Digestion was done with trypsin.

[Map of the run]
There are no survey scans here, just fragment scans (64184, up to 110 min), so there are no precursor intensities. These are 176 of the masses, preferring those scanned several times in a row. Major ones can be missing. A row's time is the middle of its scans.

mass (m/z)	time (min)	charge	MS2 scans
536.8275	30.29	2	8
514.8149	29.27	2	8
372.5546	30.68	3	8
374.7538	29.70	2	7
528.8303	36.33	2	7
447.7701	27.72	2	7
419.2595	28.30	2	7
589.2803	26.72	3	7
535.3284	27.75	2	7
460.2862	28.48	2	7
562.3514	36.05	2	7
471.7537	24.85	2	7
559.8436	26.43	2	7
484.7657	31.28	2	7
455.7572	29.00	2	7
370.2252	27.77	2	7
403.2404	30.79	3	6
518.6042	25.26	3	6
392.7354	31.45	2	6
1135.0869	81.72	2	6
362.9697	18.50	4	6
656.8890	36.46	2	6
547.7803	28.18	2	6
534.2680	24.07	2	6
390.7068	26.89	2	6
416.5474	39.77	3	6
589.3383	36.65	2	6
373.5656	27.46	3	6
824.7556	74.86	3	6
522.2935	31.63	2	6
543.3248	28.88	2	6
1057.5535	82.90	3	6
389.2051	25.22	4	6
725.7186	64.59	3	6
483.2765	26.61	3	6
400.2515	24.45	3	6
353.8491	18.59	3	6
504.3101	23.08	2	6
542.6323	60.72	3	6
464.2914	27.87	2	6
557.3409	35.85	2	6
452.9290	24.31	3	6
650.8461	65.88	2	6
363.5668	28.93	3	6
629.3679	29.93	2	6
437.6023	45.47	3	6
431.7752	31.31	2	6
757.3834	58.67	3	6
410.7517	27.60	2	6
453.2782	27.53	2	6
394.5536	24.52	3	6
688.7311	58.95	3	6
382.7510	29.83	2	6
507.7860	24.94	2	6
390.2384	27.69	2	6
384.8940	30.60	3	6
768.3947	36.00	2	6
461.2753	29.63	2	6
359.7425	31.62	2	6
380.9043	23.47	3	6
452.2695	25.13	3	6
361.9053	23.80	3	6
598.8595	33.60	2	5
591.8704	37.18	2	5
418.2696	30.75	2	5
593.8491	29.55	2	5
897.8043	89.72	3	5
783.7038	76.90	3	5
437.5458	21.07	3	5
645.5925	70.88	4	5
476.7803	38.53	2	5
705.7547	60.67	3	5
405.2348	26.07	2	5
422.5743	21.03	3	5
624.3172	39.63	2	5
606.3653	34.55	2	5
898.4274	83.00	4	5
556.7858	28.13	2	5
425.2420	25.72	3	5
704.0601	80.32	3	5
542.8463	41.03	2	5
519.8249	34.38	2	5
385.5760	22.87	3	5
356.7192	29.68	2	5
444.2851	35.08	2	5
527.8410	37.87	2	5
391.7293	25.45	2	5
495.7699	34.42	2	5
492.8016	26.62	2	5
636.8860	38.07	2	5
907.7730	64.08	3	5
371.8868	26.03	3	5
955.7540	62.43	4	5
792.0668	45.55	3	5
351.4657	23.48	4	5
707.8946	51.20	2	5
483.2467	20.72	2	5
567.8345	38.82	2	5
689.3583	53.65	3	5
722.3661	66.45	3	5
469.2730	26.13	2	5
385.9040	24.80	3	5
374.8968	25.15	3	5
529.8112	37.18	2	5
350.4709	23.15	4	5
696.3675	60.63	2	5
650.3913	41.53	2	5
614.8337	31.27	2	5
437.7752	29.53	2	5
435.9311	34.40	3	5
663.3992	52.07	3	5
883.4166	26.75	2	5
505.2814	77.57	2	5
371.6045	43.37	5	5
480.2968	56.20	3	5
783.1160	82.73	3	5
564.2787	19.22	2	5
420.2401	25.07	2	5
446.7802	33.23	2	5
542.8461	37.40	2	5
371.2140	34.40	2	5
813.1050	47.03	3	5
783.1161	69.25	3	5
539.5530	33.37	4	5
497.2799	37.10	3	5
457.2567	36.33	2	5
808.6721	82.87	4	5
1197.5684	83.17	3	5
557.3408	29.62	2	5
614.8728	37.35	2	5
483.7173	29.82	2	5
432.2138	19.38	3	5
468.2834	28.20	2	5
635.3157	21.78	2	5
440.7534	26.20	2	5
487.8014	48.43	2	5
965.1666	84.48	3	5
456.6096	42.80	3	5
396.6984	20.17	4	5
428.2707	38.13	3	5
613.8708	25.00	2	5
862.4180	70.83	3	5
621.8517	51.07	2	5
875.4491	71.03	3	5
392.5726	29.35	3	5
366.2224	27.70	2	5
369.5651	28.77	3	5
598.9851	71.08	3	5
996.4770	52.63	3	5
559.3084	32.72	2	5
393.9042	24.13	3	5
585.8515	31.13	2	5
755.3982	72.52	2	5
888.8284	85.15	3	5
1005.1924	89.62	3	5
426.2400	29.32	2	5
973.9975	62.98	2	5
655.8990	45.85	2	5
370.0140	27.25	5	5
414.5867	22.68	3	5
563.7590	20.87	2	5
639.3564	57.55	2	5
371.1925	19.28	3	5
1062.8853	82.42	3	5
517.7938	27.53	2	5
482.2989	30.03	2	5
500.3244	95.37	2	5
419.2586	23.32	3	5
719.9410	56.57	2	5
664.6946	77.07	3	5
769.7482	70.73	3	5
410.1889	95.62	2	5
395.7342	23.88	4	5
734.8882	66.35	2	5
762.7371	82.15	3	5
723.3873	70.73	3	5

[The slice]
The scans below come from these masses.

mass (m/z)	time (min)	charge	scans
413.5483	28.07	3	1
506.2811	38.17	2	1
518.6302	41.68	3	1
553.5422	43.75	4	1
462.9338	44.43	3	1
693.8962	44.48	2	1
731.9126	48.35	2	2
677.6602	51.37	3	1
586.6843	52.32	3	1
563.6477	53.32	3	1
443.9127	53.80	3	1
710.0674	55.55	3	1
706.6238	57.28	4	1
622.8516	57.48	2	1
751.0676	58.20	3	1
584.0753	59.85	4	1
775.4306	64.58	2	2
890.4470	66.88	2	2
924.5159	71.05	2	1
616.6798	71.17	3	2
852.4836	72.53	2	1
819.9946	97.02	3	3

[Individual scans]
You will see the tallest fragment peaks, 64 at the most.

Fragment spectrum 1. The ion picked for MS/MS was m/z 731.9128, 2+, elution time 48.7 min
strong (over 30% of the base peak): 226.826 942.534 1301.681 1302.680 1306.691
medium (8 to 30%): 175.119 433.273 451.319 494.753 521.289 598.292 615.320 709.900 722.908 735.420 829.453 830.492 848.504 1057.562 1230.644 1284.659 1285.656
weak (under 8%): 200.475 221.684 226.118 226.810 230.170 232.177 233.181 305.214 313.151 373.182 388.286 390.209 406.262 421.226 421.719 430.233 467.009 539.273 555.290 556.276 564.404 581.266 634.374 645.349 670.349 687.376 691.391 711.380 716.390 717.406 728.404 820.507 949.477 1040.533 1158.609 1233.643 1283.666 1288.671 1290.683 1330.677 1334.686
Leading candidate: (+304.21)-TDITIPQSQR, probability 99%
Peak identities: 175.119 [y1], 305.214 [cleaved tag], 313.151 [int PQS], 373.182 [y3-NH3], 390.209 [y3], 406.262 [b1], 521.289 [b2], 598.292 [y5-NH3], 615.320 [y5], 634.374 [b3], 711.380 [y6-NH3], 717.406 [b4-H2O], 722.908 [precursor-H2O(2+)], 728.404 [y6], 735.420 [b4], 820.507 [a5], 829.453 [y7], 830.492 [b5-H2O], 848.504 [b5], 942.534 [y8], 1040.533 [y9-NH3], 1057.562 [y9]

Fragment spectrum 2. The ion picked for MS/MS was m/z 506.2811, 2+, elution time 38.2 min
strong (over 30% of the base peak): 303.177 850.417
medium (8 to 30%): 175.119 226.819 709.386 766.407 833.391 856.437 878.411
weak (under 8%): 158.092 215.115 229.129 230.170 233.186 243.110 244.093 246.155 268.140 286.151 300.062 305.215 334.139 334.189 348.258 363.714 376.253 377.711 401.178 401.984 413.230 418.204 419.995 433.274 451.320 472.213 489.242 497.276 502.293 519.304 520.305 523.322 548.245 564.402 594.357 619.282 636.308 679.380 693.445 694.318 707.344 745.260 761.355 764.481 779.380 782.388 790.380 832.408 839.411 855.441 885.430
Leading candidate: (+304.21)-AFADGAR, probability 99%
Peak identities: 158.092 [y1-NH3], 175.119 [y1], 229.129 [y2-NH3], 244.093 [int ADG], 246.155 [y2], 286.151 [y3-NH3], 303.177 [y3], 305.215 [cleaved tag], 334.139 [int FAD], 348.258 [a1], 376.253 [b1], 401.178 [y4-NH3], 418.204 [y4], 472.213 [y5-NH3], 489.242 [y5], 497.276 [precursor-H2O(2+)], 523.322 [b2], 594.357 [b3], 619.282 [y6-NH3], 636.308 [y6], 709.386 [b4], 766.407 [b5]

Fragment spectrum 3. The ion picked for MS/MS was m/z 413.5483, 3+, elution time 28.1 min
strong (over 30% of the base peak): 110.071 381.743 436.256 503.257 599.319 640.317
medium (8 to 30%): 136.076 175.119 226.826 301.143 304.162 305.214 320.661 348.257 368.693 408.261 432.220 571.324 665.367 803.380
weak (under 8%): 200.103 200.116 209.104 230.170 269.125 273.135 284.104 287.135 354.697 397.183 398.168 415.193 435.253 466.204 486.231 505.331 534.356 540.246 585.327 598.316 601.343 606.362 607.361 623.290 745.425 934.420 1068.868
Leading candidate: (+304.21)-MYHAQER, probability 99%
Peak identities: 110.071 [H immonium], 136.076 [Y immonium], 175.119 [y1], 200.103 [int AQ], 209.104 [int HA], 287.135 [y2-NH3], 304.162 [y2], 305.214 [cleaved tag], 320.661 [y5(2+)], 368.693 [b3(2+)], 408.261 [a1], 415.193 [y3-NH3], 432.220 [y3], 436.256 [b1], 466.204 [int HAQE], 486.231 [y4-NH3], 503.257 [y4], 571.324 [a2], 599.319 [b2], 623.290 [y5-NH3], 640.317 [y5], 803.380 [y6]

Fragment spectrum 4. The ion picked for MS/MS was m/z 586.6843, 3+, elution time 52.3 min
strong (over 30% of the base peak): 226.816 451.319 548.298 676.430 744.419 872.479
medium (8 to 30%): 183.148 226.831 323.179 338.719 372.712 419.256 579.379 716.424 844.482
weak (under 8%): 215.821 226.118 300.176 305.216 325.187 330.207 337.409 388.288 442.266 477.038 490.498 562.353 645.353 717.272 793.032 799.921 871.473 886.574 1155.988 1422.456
Leading candidate: (+304.21)-NEPVQPIPQK(+304.21), probability 99%
Peak identities: 226.118 [int QP], 305.216 [cleaved tag], 325.187 [int PVQ], 330.207 [y3-NH3(2+)], 338.719 [y3(2+)], 419.256 [b1], 451.319 [y1], 548.298 [b2], 562.353 [y2-NH3], 579.379 [y2], 645.353 [b3], 676.430 [y3], 716.424 [a4], 744.419 [b4], 844.482 [a5], 872.479 [b5], 886.574 [y5]

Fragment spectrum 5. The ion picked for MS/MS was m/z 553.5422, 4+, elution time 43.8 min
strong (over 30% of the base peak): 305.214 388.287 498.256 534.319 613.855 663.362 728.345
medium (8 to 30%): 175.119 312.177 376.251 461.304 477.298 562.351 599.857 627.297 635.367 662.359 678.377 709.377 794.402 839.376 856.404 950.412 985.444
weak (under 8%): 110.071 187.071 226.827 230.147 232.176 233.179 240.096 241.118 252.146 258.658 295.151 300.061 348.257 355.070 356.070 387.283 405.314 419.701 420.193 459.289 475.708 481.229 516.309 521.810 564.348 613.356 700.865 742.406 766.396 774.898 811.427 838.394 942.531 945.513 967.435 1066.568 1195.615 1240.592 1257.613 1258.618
Leading candidate: (+304.21)-ATGEMK(+304.21)EQTEWHR, probability 99%
Peak identities: 110.071 [H immonium], 175.119 [y1], 187.071 [int GE], 241.118 [y3-NH3(2+)], 295.151 [y2-NH3], 305.214 [cleaved tag], 312.177 [y2], 348.257 [a1], 376.251 [b1], 419.701 [y6-H2O(2+)], 420.193 [y6-NH3(2+)], 459.289 [b2-H2O], 477.298 [b2], 481.229 [y3-NH3], 498.256 [y3], 516.309 [b3-H2O], 534.319 [b3], 562.351 [int K(+304.21)E], 564.348 [int MK(+304.21)], 613.855 [b6(2+)], 627.297 [y4], 635.367 [a4], 663.362 [b4], 678.377 [b7(2+)], 700.865 [y8-NH3(2+)], 709.377 [y8(2+)], 728.345 [y5], 742.406 [b8(2+)], 774.898 [y9(2+)], 794.402 [b5], 838.394 [y6-H2O], 839.376 [y6-NH3], 856.404 [y6], 967.435 [y7-H2O], 985.444 [y7]

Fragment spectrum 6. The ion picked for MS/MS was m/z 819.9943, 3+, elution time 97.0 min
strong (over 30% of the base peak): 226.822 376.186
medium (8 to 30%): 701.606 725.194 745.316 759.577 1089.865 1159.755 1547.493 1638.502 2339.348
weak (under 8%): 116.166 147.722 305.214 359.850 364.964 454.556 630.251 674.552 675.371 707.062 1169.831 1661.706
Leading candidate: unknown

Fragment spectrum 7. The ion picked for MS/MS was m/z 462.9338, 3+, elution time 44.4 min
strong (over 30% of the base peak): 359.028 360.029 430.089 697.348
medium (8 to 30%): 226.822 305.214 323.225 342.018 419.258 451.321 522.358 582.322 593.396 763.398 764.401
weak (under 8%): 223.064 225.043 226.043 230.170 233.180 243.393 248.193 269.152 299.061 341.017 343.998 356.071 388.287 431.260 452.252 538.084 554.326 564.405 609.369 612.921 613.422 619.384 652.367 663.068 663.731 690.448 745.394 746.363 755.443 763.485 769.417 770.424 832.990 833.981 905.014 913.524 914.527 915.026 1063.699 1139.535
Leading candidate: (+304.21)-NYDPAAK(+304.21), probability 99%
Peak identities: 305.214 [cleaved tag], 419.258 [b1], 451.321 [y1], 522.358 [y2], 554.326 [a2], 582.322 [b2], 593.396 [y3], 690.448 [y4], 697.348 [b3]

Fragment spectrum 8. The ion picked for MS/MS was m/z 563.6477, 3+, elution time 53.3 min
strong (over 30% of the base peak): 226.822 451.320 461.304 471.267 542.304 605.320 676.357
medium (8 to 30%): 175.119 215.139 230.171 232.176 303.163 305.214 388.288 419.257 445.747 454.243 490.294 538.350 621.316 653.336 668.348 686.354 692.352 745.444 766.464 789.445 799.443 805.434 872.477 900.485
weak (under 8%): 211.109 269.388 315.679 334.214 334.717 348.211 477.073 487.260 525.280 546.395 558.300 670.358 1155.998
Leading candidate: not identified

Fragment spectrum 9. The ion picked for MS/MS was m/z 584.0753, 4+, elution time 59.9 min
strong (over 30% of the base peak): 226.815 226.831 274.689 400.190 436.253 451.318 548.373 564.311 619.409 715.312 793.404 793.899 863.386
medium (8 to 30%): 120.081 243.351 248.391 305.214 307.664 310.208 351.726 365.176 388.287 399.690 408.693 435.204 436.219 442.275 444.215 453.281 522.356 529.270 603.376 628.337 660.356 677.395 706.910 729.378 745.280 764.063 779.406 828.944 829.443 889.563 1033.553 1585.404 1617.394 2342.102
Leading candidate: (+304.21)-MQLN(+0.98)EELRHEVTPK(+304.21), probability 95%
Peak identities: 274.689 [y2(2+)], 305.214 [cleaved tag], 436.253 [b1], 451.318 [y1], 529.270 [b10(3+)], 548.373 [y2], 564.311 [b2], 660.356 [b8(2+)], 677.395 [b3], 706.910 [y9(2+)], 793.404 [b10(2+)], 793.899 [b10(2+)+i], 828.944 [y11(2+)], 829.443 [y11(2+)+i]

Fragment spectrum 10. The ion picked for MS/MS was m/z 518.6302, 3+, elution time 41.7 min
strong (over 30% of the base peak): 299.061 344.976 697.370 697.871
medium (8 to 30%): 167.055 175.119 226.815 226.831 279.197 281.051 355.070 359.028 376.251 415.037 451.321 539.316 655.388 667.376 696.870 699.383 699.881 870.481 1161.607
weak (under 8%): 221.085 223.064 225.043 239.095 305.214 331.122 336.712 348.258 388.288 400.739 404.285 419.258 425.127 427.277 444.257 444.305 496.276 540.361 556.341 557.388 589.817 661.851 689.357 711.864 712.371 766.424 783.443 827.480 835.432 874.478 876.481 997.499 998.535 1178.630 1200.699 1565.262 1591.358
Leading candidate: (+304.21)-AYQSQDIIRR, probability 99%
Peak identities: 175.119 [y1], 279.197 [y4(2+)], 305.214 [cleaved tag], 336.712 [y5(2+)], 348.258 [a1], 376.251 [b1], 400.739 [y6(2+)], 427.277 [y3-NH3], 444.257 [y7(2+)], 444.305 [y3], 539.316 [b2], 540.361 [y4-NH3], 557.388 [y4], 589.817 [y9(2+)], 655.388 [y5-NH3], 667.376 [b3], 783.443 [y6-NH3], 870.481 [y7-NH3], 997.499 [b6], 998.535 [y8-NH3], 1161.607 [y9-NH3], 1178.630 [y9]

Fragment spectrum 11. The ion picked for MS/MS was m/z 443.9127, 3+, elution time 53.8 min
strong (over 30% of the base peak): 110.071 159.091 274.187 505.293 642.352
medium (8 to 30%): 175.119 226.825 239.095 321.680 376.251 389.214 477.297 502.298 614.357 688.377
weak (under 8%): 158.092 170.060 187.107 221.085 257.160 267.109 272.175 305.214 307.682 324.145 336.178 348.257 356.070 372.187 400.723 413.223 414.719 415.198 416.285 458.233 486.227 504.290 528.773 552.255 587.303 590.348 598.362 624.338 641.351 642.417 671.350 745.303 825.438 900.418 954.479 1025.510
Leading candidate: none found

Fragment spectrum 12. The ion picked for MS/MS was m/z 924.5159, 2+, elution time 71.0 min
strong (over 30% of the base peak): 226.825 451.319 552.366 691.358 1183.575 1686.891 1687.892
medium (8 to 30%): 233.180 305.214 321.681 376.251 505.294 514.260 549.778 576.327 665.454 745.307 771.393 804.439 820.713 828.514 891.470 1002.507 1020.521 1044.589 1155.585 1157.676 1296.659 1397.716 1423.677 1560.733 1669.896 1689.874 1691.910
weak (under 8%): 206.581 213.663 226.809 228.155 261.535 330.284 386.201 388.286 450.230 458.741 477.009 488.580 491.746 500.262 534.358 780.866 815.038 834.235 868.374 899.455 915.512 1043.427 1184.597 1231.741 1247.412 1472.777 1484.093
Leading candidate: (+304.21)-AEADISEYITK(+304.21), probability 99%
Peak identities: 305.214 [cleaved tag], 376.251 [b1], 451.319 [y1], 505.294 [b2], 534.358 [y2-H2O], 552.366 [y2], 576.327 [b3], 665.454 [y3], 691.358 [b4], 804.439 [b5], 828.514 [y4], 891.470 [b6], 915.512 [precursor-H2O(2+)], 1002.507 [b7-H2O], 1020.521 [b7], 1044.589 [y6], 1155.585 [a8], 1157.676 [y7], 1183.575 [b8], 1296.659 [b9], 1397.716 [b10], 1472.777 [y10]

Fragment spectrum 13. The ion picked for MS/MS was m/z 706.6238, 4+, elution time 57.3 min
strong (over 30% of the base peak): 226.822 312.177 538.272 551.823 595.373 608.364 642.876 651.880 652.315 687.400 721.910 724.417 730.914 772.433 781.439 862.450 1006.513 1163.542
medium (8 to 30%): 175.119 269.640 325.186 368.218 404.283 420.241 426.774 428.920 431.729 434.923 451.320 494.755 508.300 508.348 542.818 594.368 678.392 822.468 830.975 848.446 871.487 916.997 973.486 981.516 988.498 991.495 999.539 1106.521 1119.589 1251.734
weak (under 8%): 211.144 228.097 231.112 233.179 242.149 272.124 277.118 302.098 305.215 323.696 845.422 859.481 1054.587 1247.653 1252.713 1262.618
Leading candidate: (+304.21)-DK(+304.21)YSISASTVGDEPLNPEHR, probability 99%
Peak identities: 175.119 [y1], 211.144 [int PL], 269.640 [y4(2+)], 272.124 [int VGD], 302.098 [int GDE], 305.215 [cleaved tag], 312.177 [y2], 325.186 [int PLN], 420.241 [b1], 426.774 [b2(2+)], 431.729 [y7(2+)], 538.272 [y4], 542.818 [b4-H2O(2+)], 551.823 [b4(2+)], 608.364 [b5(2+)], 642.876 [b6-H2O(2+)], 651.880 [b6(2+)], 652.315 [y5], 678.392 [b7-H2O(2+)], 687.400 [b7(2+)], 721.910 [b8-H2O(2+)], 730.914 [b8(2+)], 772.433 [b9-H2O(2+)], 781.439 [b9(2+)], 830.975 [b10(2+)], 845.422 [y7-NH3], 859.481 [b11(2+)], 862.450 [y7], 916.997 [b12(2+)], 973.486 [y8-H2O], 981.516 [b13(2+)], 991.495 [y8], 1106.521 [y9], 1163.542 [y10], 1247.653 [b18-H2O(2+)], 1262.618 [y11]

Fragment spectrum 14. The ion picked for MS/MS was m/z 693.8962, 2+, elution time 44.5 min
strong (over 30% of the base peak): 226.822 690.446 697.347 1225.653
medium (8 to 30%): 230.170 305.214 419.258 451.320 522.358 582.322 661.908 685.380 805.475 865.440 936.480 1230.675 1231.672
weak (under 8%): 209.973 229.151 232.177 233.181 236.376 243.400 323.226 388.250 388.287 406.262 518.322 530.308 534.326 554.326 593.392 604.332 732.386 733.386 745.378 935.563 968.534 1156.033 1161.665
The same neutral mass as scan 7, in a different charge state and at about the same time. Shared peaks include that scan's b1, b2, b3, y1, y2, y3 and y4.
Leading candidate: (+304.21)-NYDPAAK(+304.21), probability 99%
Peak identities: 305.214 [cleaved tag], 419.258 [b1], 451.320 [y1], 522.358 [y2], 554.326 [a2], 582.322 [b2], 593.392 [y3], 685.380 [precursor-NH3(2+)], 690.446 [y4], 697.347 [b3], 805.475 [y5], 865.440 [b5], 936.480 [b6], 968.534 [y6]

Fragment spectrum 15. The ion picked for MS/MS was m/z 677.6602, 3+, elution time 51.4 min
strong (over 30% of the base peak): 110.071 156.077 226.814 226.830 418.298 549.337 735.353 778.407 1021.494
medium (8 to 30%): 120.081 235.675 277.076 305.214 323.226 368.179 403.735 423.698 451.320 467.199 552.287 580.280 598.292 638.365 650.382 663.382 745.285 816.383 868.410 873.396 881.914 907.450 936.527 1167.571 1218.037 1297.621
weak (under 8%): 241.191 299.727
Leading candidate: (+304.21)-IMNDENFQHGGTNIH, probability 99%
Peak identities: 110.071 [H immonium], 120.081 [F immonium], 156.077 [y1], 305.214 [cleaved tag], 368.179 [y7(2+)], 418.298 [b1], 423.698 [y8-NH3(2+)], 549.337 [b2], 580.280 [y6-H2O], 598.292 [y6], 663.382 [b3], 735.353 [y7], 778.407 [b4], 873.396 [b13-NH3(2+)], 881.914 [b13(2+)], 907.450 [b5], 1021.494 [b6]

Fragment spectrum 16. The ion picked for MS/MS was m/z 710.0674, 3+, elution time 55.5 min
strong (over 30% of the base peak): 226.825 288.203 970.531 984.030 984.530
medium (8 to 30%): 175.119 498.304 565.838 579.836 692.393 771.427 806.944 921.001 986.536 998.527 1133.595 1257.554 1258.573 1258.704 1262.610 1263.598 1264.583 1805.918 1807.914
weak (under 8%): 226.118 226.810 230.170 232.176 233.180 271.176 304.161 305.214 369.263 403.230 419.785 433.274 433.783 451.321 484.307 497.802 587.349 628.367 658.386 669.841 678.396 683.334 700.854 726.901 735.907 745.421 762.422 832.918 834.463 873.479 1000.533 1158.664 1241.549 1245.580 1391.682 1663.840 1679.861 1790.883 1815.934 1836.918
Leading candidate: (+304.21)-K(+304.21)EEYPQSAAIDLR, probability 99%
Peak identities: 175.119 [y1], 226.118 [int PQ], 271.176 [y2-NH3], 288.203 [y2], 305.214 [cleaved tag], 369.263 [b1(2+)], 403.230 [y3], 433.783 [b2(2+)], 498.304 [b3(2+)], 579.836 [b4(2+)], 587.349 [y5], 628.367 [b5(2+)], 658.386 [y6], 692.393 [b6(2+)], 726.901 [b7-H2O(2+)], 735.907 [b7(2+)], 745.421 [y7], 762.422 [b8-H2O(2+)], 771.427 [b8(2+)], 806.944 [b9(2+)], 873.479 [y8], 921.001 [b11(2+)], 970.531 [y9], 1133.595 [y10], 1158.664 [b4], 1391.682 [y12]

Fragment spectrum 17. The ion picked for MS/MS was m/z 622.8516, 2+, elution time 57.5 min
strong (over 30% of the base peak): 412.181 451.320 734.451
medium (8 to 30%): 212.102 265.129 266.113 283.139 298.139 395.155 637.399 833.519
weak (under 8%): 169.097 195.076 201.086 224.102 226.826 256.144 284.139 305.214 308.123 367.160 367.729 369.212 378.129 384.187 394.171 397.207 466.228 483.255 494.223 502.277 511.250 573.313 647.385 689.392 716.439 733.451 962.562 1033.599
Leading candidate: NPAEVPWK(+304.21), probability 99%
Peak identities: 169.097 [int PA], 195.076 [b2-NH3], 201.086 [int AE], 212.102 [b2], 256.144 [int PW-CO], 265.129 [b3-H2O], 266.113 [b3-NH3], 283.139 [b3], 284.139 [int PW], 298.139 [int PAE], 305.214 [cleaved tag], 384.187 [a4], 394.171 [b4-H2O], 395.155 [b4-NH3], 397.207 [int PAEV], 412.181 [b4], 451.320 [y1], 483.255 [a5], 494.223 [b5-NH3], 511.250 [b5], 637.399 [y2], 716.439 [y3-H2O], 734.451 [y3], 833.519 [y4], 962.562 [y5], 1033.599 [y6]

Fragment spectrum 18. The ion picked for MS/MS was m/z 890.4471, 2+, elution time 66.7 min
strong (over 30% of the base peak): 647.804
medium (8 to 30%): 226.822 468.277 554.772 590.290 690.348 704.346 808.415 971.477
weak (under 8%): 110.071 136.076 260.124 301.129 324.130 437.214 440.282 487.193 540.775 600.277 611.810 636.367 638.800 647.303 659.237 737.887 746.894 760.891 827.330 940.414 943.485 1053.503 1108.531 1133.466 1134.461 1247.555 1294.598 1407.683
Leading candidate: (+304.21)-YPAGDYHADLLPGS, probability 99%
Peak identities: 110.071 [H immonium], 136.076 [Y immonium], 260.124 [y3], 301.129 [int YH], 324.130 [int HAD], 437.214 [int HADL], 440.282 [a1], 468.277 [b1], 487.193 [int DYHA], 554.772 [b7(2+)], 590.290 [b8(2+)], 636.367 [b3], 638.800 [b9-H2O(2+)], 647.804 [b9(2+)], 704.346 [b10(2+)], 760.891 [b11(2+)], 808.415 [b5], 943.485 [a6], 971.477 [b6], 1108.531 [b7], 1294.598 [b9], 1407.683 [b10]

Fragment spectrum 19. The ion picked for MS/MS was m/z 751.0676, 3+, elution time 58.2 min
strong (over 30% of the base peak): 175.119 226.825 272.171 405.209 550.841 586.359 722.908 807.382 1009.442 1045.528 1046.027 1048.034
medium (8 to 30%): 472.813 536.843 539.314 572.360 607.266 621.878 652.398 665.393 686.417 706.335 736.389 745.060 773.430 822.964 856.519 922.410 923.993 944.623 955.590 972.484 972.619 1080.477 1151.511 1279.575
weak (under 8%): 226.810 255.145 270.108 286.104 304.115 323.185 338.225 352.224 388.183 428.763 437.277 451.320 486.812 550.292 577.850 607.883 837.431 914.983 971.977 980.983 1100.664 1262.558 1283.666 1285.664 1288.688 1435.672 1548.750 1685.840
Leading candidate: (+304.21)-LRELGVQAASDTVSDTER, probability 99%
Peak identities: 175.119 [y1], 286.104 [int SDT-H2O], 304.115 [int SDT], 352.224 [b3(2+)], 388.183 [y3-NH3], 405.209 [y3], 428.763 [b5-NH3(2+)], 437.277 [b5(2+)], 486.812 [b6(2+)], 550.841 [b7(2+)], 577.850 [b8-NH3(2+)], 586.359 [b8(2+)], 607.266 [y5], 621.878 [b9(2+)], 665.393 [b10(2+)], 686.417 [b3-NH3], 706.335 [y6], 722.908 [b11(2+)], 745.060 [precursor-H2O(3+)], 773.430 [b12(2+)], 807.382 [y7], 822.964 [b13(2+)], 856.519 [b5-NH3], 914.983 [b15-H2O(2+)], 922.410 [y8], 923.993 [b15(2+)], 944.623 [a6], 955.590 [b6-NH3], 972.619 [b6], 1009.442 [y9], 1080.477 [y10], 1100.664 [b7], 1151.511 [y11], 1262.558 [y12-NH3], 1279.575 [y12], 1435.672 [y14], 1548.750 [y15]

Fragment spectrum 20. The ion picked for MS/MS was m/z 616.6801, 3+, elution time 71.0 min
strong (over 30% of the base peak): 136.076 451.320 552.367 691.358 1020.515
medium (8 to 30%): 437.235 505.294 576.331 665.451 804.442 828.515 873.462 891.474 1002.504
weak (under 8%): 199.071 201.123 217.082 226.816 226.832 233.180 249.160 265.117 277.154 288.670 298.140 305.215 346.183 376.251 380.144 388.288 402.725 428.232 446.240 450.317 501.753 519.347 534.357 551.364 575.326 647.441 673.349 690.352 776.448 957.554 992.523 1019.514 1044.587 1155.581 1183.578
The same neutral mass as scan 12, at another charge and at about the same time. The peaks in common include scan 12's b6, b7, b8, y1, y2, y3, y4 and y6.
Leading candidate: (+304.21)-AEADISEYITK(+304.21), probability 99%
Peak identities: 136.076 [Y immonium], 199.071 [int SE-H2O], 201.123 [int IS], 217.082 [int SE], 249.160 [int YI-CO], 277.154 [int YI], 305.215 [cleaved tag], 376.251 [b1], 380.144 [int SEY], 451.320 [y1], 505.294 [b2], 534.357 [y2-H2O], 552.367 [y2], 576.331 [b3], 647.441 [y3-H2O], 665.451 [y3], 673.349 [b4-H2O], 691.358 [b4], 776.448 [a5], 804.442 [b5], 828.515 [y4], 873.462 [b6-H2O], 891.474 [b6], 957.554 [y5], 992.523 [a7], 1002.504 [b7-H2O], 1020.515 [b7], 1044.587 [y6], 1155.581 [a8], 1183.578 [b8]

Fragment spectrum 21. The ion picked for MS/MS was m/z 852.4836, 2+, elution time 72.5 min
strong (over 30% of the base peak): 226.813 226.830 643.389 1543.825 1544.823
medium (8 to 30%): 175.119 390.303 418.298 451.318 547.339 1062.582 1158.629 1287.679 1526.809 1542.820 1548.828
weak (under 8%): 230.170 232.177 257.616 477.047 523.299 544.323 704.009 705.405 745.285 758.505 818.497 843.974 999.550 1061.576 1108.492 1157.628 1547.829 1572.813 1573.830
Leading candidate: (+304.21)-IEASLQDVGAQIR, probability 99%
Peak identities: 175.119 [y1], 390.303 [a1], 418.298 [b1], 544.323 [y5], 547.339 [b2], 643.389 [y6], 705.405 [b4], 818.497 [b5], 843.974 [precursor-NH3(2+)], 999.550 [y9], 1061.576 [b7], 1157.628 [y11]

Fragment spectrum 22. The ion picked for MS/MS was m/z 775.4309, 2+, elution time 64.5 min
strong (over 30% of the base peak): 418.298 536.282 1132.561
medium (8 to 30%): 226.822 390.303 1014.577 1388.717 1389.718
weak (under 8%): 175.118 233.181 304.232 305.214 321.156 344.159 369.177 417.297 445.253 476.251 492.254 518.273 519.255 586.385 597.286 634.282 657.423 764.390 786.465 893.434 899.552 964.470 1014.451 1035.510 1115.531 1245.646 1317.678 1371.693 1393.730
Leading candidate: (+304.21)-LPAAEIDPTYR, probability 99%
Peak identities: 175.118 [y1], 305.214 [cleaved tag], 321.156 [y2-NH3], 369.177 [int PAAE], 390.303 [a1], 418.298 [b1], 518.273 [y4-H2O], 519.255 [y4-NH3], 536.282 [y4], 586.385 [b3], 597.286 [int PAAEID], 634.282 [y5-NH3], 657.423 [b4], 764.390 [y6], 786.465 [b5], 893.434 [y7], 899.552 [b6], 964.470 [y8], 1014.577 [b7], 1035.510 [y9], 1115.531 [y10-NH3], 1132.561 [y10]

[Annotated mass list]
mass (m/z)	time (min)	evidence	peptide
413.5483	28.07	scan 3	(+304.21)-MYHAQER
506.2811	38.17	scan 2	(+304.21)-AFADGAR
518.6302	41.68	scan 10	(+304.21)-AYQSQDIIRR
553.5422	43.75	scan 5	(+304.21)-ATGEMK(+304.21)EQTEWHR
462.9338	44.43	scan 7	(+304.21)-NYDPAAK(+304.21)
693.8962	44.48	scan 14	(+304.21)-NYDPAAK(+304.21)
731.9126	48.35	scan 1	(+304.21)-TDITIPQSQR
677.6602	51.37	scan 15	(+304.21)-IMNDENFQHGGTNIH
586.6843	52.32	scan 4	(+304.21)-NEPVQPIPQK(+304.21)
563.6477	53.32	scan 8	unlabelled
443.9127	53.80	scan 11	unlabelled
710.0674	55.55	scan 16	(+304.21)-K(+304.21)EEYPQSAAIDLR
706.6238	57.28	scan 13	(+304.21)-DK(+304.21)YSISASTVGDEPLNPEHR
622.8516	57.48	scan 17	NPAEVPWK(+304.21)
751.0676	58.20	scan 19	(+304.21)-LRELGVQAASDTVSDTER
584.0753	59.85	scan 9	(+304.21)-MQLN(+0.98)EELRHEVTPK(+304.21)
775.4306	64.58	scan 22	(+304.21)-LPAAEIDPTYR
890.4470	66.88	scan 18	(+304.21)-YPAGDYHADLLPGS
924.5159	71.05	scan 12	(+304.21)-AEADISEYITK(+304.21)
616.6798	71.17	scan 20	(+304.21)-AEADISEYITK(+304.21)
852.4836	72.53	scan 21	(+304.21)-IEASLQDVGAQIR
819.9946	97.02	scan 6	unlabelled